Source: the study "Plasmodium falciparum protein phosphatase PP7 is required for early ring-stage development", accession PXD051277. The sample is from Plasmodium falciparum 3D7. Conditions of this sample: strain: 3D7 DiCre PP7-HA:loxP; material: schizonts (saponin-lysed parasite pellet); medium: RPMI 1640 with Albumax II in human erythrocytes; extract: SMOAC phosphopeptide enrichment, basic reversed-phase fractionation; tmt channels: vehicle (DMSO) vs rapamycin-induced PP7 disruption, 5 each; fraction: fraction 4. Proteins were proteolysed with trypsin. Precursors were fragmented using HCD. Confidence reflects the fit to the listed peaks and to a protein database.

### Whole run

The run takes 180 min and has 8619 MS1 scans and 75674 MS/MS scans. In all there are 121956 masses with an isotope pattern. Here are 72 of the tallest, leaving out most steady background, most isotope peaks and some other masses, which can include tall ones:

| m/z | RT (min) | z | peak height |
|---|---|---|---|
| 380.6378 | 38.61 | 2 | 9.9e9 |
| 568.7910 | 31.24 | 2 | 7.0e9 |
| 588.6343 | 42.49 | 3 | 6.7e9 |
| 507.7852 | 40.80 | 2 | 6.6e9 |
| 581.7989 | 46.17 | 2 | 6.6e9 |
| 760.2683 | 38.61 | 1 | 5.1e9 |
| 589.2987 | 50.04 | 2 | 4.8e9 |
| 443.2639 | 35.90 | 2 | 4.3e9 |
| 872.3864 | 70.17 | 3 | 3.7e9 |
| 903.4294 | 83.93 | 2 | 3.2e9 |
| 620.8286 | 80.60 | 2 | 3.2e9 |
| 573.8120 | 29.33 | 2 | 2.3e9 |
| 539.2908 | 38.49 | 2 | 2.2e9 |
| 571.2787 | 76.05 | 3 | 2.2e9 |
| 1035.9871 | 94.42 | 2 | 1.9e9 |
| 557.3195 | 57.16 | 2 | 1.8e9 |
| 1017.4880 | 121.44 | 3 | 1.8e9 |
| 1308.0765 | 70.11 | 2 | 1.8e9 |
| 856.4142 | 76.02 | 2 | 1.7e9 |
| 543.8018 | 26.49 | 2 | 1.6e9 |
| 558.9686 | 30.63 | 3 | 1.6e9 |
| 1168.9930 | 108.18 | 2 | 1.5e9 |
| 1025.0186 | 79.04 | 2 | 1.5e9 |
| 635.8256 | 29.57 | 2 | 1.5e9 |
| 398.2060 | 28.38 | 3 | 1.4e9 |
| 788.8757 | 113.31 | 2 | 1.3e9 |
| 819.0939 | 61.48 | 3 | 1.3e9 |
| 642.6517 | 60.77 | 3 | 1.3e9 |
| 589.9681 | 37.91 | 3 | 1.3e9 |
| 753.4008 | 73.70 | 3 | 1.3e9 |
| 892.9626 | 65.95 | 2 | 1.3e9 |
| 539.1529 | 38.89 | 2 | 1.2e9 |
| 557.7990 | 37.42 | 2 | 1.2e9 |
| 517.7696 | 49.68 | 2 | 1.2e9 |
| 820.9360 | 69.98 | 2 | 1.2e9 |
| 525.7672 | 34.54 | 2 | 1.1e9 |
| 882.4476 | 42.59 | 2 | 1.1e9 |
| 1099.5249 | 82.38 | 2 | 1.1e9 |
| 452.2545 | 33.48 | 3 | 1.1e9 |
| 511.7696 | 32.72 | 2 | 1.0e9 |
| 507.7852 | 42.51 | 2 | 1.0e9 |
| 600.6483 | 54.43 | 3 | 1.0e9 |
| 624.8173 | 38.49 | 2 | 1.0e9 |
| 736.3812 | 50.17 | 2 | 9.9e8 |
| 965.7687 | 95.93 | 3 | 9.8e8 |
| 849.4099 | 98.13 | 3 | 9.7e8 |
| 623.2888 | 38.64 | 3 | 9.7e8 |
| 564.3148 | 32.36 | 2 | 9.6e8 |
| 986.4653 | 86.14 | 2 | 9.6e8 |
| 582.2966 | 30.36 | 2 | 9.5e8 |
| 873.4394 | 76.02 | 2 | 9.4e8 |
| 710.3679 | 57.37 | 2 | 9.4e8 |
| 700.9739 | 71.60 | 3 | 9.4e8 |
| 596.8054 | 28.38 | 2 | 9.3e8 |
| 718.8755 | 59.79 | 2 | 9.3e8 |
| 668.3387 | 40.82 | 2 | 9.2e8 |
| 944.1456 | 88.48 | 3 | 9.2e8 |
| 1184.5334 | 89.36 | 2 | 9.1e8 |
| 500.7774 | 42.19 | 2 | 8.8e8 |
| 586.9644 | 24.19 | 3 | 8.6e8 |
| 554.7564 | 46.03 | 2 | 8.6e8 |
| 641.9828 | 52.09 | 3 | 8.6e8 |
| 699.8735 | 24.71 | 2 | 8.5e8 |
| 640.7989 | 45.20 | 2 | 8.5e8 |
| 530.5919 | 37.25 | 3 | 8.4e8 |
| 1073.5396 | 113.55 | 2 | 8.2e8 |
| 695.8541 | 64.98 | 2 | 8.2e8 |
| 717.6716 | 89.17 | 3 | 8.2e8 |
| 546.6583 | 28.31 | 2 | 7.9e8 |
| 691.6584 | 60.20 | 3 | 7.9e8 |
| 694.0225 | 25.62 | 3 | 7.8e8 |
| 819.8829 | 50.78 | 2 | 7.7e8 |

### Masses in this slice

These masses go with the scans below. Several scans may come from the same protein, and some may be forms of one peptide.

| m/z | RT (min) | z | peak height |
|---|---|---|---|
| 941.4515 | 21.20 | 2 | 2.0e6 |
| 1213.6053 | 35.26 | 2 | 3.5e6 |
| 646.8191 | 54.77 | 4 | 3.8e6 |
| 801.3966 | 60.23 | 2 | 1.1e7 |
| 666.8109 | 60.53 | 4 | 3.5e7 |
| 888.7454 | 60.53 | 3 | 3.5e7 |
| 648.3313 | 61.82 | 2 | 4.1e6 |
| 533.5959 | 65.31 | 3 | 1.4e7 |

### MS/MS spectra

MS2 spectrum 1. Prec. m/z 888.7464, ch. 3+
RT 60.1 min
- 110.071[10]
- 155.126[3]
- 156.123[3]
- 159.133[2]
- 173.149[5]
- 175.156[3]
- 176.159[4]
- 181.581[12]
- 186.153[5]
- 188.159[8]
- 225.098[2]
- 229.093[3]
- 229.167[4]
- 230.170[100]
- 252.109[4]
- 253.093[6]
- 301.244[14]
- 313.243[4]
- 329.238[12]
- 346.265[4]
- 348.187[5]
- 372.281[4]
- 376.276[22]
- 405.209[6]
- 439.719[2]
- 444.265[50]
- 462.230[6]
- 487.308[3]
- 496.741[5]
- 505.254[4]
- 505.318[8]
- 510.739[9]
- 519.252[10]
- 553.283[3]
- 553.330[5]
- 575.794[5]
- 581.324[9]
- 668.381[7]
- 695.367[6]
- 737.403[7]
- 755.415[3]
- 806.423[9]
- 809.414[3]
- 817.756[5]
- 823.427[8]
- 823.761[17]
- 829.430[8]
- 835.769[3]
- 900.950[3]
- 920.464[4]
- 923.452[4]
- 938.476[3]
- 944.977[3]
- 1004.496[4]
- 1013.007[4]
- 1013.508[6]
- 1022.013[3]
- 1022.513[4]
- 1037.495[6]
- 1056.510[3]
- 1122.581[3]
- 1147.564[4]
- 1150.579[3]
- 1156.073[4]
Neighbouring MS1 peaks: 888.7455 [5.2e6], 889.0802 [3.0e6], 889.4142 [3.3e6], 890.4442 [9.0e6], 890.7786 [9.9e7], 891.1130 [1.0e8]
Top hit: [TMT6plex]-VDHNNNNLLERNS[Phospho]S[Phospho]YEK[TMT6plex] - 99%
From: Uncharacterized protein (PF3D7_0924500, C0H557)
Interpreted peaks: whole tag at 230.170, b2 at 444.265, y1 at 376.276, a1 at 301.244, b1 at 329.238, b7^2+ at 519.252, immonium H at 110.071, b3 at 581.324, b7-NH3^2+ at 510.739, y2 at 505.318, y3 at 668.381, y4-H3PO4 at 737.403, b7 at 1037.495, b6^2+ at 462.230, internal-DH at 253.093, b4 at 695.367, b5^2+ at 405.209, b4^2+ at 348.187, b8^2+ at 575.794, a3 at 553.330, b6 at 923.452, internal-HN at 252.109, b5 at 809.414, internal-NN at 229.093, b8 at 1150.579, a8 at 1122.581, y2-H2O at 487.308, internal-DH-CO at 225.098

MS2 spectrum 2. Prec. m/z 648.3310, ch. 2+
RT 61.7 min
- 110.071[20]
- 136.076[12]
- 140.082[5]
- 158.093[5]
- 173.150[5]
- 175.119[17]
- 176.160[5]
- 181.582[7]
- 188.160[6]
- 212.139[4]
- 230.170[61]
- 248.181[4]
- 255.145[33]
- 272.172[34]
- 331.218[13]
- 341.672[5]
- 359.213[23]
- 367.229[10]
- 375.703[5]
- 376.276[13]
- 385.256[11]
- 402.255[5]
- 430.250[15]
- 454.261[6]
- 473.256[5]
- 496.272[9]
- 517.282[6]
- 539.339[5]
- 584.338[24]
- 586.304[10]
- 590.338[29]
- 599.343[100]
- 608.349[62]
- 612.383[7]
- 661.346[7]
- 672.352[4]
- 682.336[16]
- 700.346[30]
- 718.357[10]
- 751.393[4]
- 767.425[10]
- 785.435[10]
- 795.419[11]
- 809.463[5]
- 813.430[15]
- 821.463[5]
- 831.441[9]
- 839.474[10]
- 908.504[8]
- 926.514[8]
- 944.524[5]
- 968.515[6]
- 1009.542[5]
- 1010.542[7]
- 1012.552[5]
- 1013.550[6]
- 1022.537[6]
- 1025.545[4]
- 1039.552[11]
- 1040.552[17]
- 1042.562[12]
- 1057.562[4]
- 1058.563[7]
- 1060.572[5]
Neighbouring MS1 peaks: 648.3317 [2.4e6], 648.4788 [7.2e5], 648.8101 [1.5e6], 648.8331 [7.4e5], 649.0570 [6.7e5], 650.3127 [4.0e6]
Top hit: [TMT6plex]-EASS[Phospho]NILPR - 95%
From: Uncharacterized protein (PF3D7_0924500, C0H557)
Interpreted peaks: precursor-H3PO4^2+ at 599.343, whole tag at 230.170, y2 at 272.172, y2-NH3 at 255.145, b5-H3PO4 at 700.346, b1 at 359.213, y1 at 175.119, b6-H3PO4 at 813.430, b2 at 430.250, a1 at 331.218, y3 at 385.256, y8-H3PO4 at 839.474, b4-H3PO4 at 586.304, b7-H3PO4 at 926.514, y5 at 612.383, b3 at 517.282, a2 at 402.255, y1-NH3 at 158.093

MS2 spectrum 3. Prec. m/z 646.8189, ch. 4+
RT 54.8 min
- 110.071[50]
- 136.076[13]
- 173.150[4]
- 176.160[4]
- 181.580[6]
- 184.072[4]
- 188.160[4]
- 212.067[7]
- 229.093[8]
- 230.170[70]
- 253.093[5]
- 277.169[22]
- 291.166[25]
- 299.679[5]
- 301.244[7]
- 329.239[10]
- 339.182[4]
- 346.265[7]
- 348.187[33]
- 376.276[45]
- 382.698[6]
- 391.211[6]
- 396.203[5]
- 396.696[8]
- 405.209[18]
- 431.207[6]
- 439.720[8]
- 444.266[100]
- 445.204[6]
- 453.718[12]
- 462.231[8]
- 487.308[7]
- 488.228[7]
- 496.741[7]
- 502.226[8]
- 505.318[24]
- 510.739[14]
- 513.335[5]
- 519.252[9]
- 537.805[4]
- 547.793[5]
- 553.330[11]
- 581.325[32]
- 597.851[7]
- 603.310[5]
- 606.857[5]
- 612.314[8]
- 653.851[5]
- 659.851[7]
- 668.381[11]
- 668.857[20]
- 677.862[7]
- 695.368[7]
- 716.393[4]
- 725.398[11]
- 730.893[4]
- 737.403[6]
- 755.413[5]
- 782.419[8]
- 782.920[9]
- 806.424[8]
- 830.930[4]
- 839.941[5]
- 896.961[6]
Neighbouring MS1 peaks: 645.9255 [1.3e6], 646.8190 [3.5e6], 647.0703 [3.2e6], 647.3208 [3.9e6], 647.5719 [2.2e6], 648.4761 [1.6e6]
Against scan 1, this peptide measures about 79.97 Da lighter. Shared peaks include scan 1's b4, b4^2+, b5^2+, b6^2+, b7^2+, y1, y2 and y3.
Top hit: [TMT6plex]-VDHNNNNLLERNS[Phospho]SYEK[TMT6plex] - 75%; or [TMT6plex]-VDHNNNNLLERNSS[Phospho]YEK[TMT6plex] - 25%
Positional isomers that this scan does not fully resolve.
From: Uncharacterized protein (PF3D7_0924500, C0H557)
Interpreted peaks (first sequence): b2 at 444.266, whole tag at 230.170, immonium H at 110.071, y1 at 376.276, b4^2+ at 348.187, b3 at 581.325, b3^2+ at 291.166, y2 at 505.318, y9-H3PO4^2+ at 668.857, b5^2+ at 405.209, b7-NH3^2+ at 510.739, immonium Y at 136.076, b6-NH3^2+ at 453.718, y3 at 668.381, a3 at 553.330, y10-H3PO4^2+ at 725.398, b1 at 329.239, b7^2+ at 519.252, y11-H3PO4^2+ iso1 at 782.920, b5-NH3^2+ at 396.696, b6^2+ at 462.231, y11-H3PO4^2+ at 782.419, internal-NN at 229.093, y8-H3PO4^2+ at 612.314, a1 at 301.244, b4 at 695.368, y2-H2O at 487.308, y4-H2O at 737.403, y7-H3PO4^2+ at 547.793, y4 at 755.413, internal-DH at 253.093, b5-H2O^2+ at 396.203, b4-H2O^2+ at 339.182

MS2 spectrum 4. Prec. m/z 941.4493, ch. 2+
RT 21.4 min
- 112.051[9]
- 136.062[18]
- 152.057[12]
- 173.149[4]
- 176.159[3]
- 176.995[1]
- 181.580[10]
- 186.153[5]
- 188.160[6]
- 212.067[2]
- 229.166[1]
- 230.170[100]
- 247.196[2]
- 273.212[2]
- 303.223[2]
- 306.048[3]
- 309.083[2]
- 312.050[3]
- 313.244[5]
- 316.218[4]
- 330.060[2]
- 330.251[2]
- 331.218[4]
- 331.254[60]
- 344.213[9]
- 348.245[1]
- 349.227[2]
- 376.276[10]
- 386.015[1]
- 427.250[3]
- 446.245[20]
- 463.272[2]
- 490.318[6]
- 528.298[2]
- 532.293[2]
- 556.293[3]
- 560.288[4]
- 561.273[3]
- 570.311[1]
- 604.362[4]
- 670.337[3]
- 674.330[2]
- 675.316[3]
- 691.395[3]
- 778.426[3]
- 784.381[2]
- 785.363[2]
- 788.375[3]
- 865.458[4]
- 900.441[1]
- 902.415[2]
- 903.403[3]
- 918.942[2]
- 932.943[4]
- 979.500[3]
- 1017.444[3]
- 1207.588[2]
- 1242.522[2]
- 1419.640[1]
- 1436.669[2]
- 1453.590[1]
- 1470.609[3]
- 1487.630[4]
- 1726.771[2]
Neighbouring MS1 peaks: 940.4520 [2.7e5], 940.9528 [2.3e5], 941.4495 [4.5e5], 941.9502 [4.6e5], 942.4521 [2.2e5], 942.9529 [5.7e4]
Top hit: [TMT6plex]-TDNNNN[Deamidated]NSSSNNK[TMT6plex] - 65%; or [TMT6plex]-TDNN[Deamidated]NNNSSSNNK[TMT6plex] - 25%
Positional isomers that this scan does not fully resolve.
From: 26S proteasome regulatory subunit RPN1, putative (PF3D7_0205900, O96153)
Interpreted peaks (first sequence): whole tag at 230.170, b2 at 446.245, y1 at 376.276, y2 at 490.318, b3 at 560.288, y3 at 604.362, precursor-NH3^2+ at 932.943, y6 at 865.458, b1 at 331.218, y7 at 979.500, y5 at 778.426, b6 at 903.403, y4 at 691.395, b5 at 788.375, b7 at 1017.444, a1 at 303.223, b4 at 674.330, y11 at 1436.669, a3 at 532.293, y11-NH3 at 1419.640

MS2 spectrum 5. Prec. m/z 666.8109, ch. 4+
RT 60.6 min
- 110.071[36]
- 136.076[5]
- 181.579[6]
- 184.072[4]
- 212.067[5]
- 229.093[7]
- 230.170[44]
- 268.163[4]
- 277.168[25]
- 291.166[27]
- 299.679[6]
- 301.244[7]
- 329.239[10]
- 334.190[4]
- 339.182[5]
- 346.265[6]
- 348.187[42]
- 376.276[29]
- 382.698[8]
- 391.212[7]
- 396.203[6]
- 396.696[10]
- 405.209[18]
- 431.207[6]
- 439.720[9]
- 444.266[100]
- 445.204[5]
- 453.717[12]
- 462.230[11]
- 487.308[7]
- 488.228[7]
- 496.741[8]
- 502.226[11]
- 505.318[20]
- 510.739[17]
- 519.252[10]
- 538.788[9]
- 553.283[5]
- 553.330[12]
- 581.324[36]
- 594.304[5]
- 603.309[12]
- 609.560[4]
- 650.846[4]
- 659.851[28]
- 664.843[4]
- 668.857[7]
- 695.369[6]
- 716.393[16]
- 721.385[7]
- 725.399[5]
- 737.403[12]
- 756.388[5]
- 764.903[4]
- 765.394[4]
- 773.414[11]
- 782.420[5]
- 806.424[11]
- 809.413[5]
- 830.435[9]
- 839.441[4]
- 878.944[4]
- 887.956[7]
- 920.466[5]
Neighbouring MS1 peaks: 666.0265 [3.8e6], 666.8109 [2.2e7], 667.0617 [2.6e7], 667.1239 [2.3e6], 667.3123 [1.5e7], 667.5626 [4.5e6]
Same neutral mass as scan 1, in a different charge state. Shared peaks include that scan's b4, b4^2+, b5, b5^2+, b6^2+, b7^2+, y1 and y2.
Top hit: [TMT6plex]-VDHNNNNLLERNS[Phospho]S[Phospho]YEK[TMT6plex] - 85%; or [TMT6plex]-VDHNNNNLLERNSS[Phospho]Y[Phospho]EK[TMT6plex] - 5%; or [TMT6plex]-VDHNNNNLLERNS[Phospho]SY[Phospho]EK[TMT6plex] - 5%
Positional isomers that this scan does not fully resolve.
From: Uncharacterized protein (PF3D7_0924500, C0H557)
Interpreted peaks (first sequence): b2 at 444.266, whole tag at 230.170, b4^2+ at 348.187, b3 at 581.324, immonium H at 110.071, y1 at 376.276, b3^2+ at 291.166, y2 at 505.318, b5^2+ at 405.209, b7-NH3^2+ at 510.739, a3 at 553.330, b6-NH3^2+ at 453.717, y4-H3PO4 at 737.403, b6^2+ at 462.230, b1 at 329.239, b5-NH3^2+ at 396.696, b7^2+ at 519.252, internal-NN at 229.093, y2-H2O at 487.308, a1 at 301.244, b5-H2O^2+ at 396.203, b4 at 695.369, immonium Y at 136.076, b4-H2O^2+ at 339.182, b5 at 809.413

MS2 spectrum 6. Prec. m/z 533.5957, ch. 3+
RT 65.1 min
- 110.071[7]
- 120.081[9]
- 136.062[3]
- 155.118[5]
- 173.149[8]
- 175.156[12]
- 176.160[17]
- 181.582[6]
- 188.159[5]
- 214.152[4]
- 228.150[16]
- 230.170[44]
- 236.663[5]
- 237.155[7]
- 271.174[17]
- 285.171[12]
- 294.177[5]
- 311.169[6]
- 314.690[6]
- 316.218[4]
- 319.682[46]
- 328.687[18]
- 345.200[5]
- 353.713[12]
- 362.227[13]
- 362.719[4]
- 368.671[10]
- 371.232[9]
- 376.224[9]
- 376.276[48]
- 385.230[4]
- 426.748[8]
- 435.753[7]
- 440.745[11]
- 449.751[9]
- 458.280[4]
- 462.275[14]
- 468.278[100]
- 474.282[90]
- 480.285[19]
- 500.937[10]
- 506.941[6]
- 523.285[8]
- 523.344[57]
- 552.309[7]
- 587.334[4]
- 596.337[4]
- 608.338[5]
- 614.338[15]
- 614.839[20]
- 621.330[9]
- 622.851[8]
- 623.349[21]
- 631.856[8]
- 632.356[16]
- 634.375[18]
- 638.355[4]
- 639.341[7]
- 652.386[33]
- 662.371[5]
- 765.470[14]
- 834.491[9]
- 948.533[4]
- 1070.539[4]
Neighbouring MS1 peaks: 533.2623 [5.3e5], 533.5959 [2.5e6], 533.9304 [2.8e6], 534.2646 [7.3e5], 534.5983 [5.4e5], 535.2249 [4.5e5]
Top hit: [TMT6plex]-S[Phospho]RNS[Phospho]LEFK[TMT6plex] - 99%
From: Uncharacterized protein (PF3D7_0924500, C0H557)
Interpreted peaks: y2 at 523.344, y1 at 376.276, whole tag at 230.170, y3 at 652.386, y3-H2O at 634.375, b2-H3PO4^2+ at 228.150, y4 at 765.470, b3-H3PO4^2+ at 285.171, b4-H3PO4^2+ at 368.671, precursor-H3PO4^3+ at 500.937, y5-H3PO4 at 834.491, immonium F at 120.081, y6-H3PO4 at 948.533

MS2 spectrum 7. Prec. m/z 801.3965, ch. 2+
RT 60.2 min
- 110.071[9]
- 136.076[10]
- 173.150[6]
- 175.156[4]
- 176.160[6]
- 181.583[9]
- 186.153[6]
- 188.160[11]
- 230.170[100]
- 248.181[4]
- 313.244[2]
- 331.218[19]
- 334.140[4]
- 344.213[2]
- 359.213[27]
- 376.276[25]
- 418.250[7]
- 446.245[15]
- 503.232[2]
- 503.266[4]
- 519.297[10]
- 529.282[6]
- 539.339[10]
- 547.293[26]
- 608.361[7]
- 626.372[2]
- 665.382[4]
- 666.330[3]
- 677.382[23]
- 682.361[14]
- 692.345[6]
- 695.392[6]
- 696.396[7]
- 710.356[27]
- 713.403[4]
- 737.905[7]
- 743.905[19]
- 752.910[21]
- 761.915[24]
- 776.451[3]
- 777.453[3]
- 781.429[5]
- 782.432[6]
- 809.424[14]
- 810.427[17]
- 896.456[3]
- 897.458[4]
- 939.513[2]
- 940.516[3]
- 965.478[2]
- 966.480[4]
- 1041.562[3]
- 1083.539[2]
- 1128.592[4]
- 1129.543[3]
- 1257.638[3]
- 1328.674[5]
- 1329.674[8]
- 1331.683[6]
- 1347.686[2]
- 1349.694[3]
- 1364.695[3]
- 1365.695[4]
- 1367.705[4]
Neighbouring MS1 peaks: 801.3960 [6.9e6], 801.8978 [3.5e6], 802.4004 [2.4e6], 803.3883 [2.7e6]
Top hit: [TMT6plex]-ESTYVSS[Phospho]YK[TMT6plex] - 80%; or [TMT6plex]-ESTYVS[Phospho]SYK[TMT6plex] - 15%
Positional isomers that this scan does not fully resolve.
From: Uncharacterized protein (PF3D7_0924500, C0H557)
Interpreted peaks (first sequence): whole tag at 230.170, b4 at 710.356, b1 at 359.213, b3 at 547.293, y1 at 376.276, a1 at 331.218, b2 at 446.245, b5 at 809.424, a4 at 682.361, y2 at 539.339, a3 at 519.297, immonium Y at 136.076, y3-H3PO4 at 608.361, a2 at 418.250, b4-H2O at 692.345, b3-H2O at 529.282, y4-H3PO4 at 695.392, a5 at 781.429, b6 at 896.456, b7-H3PO4 at 965.478

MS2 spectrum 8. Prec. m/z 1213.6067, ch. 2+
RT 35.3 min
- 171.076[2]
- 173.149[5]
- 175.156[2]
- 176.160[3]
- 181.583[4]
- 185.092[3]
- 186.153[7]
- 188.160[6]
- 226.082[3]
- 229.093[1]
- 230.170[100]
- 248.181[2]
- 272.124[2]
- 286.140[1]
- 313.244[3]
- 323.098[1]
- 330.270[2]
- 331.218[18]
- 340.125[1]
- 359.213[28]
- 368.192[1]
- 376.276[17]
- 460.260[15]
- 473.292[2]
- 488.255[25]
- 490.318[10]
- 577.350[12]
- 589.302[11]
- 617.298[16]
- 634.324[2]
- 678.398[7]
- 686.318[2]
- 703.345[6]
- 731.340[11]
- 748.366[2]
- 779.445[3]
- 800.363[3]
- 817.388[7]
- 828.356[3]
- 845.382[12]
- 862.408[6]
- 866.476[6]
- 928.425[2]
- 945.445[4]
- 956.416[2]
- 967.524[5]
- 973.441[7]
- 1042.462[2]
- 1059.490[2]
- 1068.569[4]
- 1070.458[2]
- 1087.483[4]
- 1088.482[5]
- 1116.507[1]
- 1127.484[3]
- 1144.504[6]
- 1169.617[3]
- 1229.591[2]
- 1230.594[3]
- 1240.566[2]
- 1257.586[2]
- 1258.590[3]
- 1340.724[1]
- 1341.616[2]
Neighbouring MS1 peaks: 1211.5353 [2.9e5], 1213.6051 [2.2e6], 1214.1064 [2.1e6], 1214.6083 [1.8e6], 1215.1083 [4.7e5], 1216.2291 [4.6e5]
Top hit: [TMT6plex]-EEENNQNGLTTTSTTSNK[TMT6plex] - 99%
From: 26S proteasome regulatory subunit RPN1, putative (PF3D7_0205900, O96153)
Interpreted peaks: whole tag at 230.170, b1 at 359.213, b2 at 488.255, a1 at 331.218, y1 at 376.276, b3 at 617.298, a2 at 460.260, y3 at 577.350, b5 at 845.382, b4 at 731.340, a3 at 589.302, y2 at 490.318, b6 at 973.441, y4 at 678.398, a5 at 817.388, y6 at 866.476, a4 at 703.345, b8 at 1144.504, y7 at 967.524, b7 iso1 at 1088.482, b7 at 1087.483, a6 at 945.445, y8 at 1068.569, y5 at 779.445, b8-NH3 at 1127.484, y9 at 1169.617, a9 iso1 at 1230.594, b5-NH3 at 828.356, y2-NH3 at 473.292, b7-NH3 at 1070.458, a9 at 1229.591, b9-NH3 at 1240.566, b9 at 1257.586, b6-NH3 at 956.416, b10-NH3 at 1341.616, a7 at 1059.490, internal-NN at 229.093, a8 at 1116.507

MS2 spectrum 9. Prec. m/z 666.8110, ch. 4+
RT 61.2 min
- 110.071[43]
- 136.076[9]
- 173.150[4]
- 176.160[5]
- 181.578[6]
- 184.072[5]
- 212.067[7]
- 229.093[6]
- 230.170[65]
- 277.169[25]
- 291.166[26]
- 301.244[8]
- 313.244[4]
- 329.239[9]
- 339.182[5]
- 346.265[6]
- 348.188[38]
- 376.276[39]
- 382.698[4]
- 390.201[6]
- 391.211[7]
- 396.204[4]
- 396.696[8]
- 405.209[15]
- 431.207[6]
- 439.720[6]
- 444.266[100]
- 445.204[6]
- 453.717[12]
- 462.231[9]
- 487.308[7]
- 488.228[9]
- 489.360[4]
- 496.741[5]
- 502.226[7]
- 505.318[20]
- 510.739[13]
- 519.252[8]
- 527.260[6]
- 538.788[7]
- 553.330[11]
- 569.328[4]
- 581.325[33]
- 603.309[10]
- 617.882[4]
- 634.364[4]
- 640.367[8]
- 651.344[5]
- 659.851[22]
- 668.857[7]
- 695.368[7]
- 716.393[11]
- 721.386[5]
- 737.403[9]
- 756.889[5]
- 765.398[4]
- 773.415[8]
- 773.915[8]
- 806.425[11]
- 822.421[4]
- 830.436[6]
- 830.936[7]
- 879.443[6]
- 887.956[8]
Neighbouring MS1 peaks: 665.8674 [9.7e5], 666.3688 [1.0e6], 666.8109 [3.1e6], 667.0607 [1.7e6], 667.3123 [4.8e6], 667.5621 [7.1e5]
The same precursor as scan 5. The peaks in common include scan 5's b3^2+, b4, b4^2+, b5^2+, b6^2+, b7^2+, y1 and y2.
Top hit: [TMT6plex]-VDHNNNNLLERNS[Phospho]S[Phospho]YEK[TMT6plex] - 90%; or [TMT6plex]-VDHNNNNLLERNSS[Phospho]Y[Phospho]EK[TMT6plex] - 5%
Positional isomers that this scan does not fully resolve.
From: Uncharacterized protein (PF3D7_0924500, C0H557)
Interpreted peaks (first sequence): b2 at 444.266, whole tag at 230.170, immonium H at 110.071, y1 at 376.276, b4^2+ at 348.188, b3 at 581.325, b3^2+ at 291.166, y2 at 505.318, b5^2+ at 405.209, b7-NH3^2+ at 510.739, b6-NH3^2+ at 453.717, a3 at 553.330, b1 at 329.239, b6^2+ at 462.231, immonium Y at 136.076, y4-H3PO4 at 737.403, a1 at 301.244, b5-NH3^2+ at 396.696, b7^2+ at 519.252, y2-H2O at 487.308, b4 at 695.368, internal-NN at 229.093, b4-H2O^2+ at 339.182, b5-H2O^2+ at 396.204

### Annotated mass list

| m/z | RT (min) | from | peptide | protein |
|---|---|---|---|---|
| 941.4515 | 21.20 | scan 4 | [TMT6plex]-TDNNNN[Deamidated]NSSSNNK[TMT6plex] (site uncertain) | 26S proteasome regulatory subunit RPN1, putative (O96153) |
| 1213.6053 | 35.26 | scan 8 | [TMT6plex]-EEENNQNGLTTTSTTSNK[TMT6plex] | 26S proteasome regulatory subunit RPN1, putative (O96153) |
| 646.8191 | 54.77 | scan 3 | [TMT6plex]-VDHNNNNLLERNS[Phospho]SYEK[TMT6plex] (site uncertain) | Uncharacterized protein (C0H557) |
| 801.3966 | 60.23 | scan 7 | [TMT6plex]-ESTYVSS[Phospho]YK[TMT6plex] (site uncertain) | Uncharacterized protein (C0H557) |
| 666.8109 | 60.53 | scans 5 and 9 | [TMT6plex]-VDHNNNNLLERNS[Phospho]S[Phospho]YEK[TMT6plex] (site uncertain) | Uncharacterized protein (C0H557) |
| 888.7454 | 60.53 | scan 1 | [TMT6plex]-VDHNNNNLLERNS[Phospho]S[Phospho]YEK[TMT6plex] | Uncharacterized protein (C0H557) |
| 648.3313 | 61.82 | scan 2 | [TMT6plex]-EASS[Phospho]NILPR | Uncharacterized protein (C0H557) |
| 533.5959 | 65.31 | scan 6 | [TMT6plex]-S[Phospho]RNS[Phospho]LEFK[TMT6plex] | Uncharacterized protein (C0H557) |

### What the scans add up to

- Scans 1, 2, 3, 5, 6, 7 and 9: 4 peptides of Uncharacterized protein (PF3D7_0924500, C0H557). These scans cover residues 426-434, 595-620 and 663-670 of its 1298 residues.
- Scans 4 and 8: 2 peptides of 26S proteasome regulatory subunit RPN1, putative (PF3D7_0205900, O96153). These scans cover residues 165-182 and 670-682 of its 966 residues.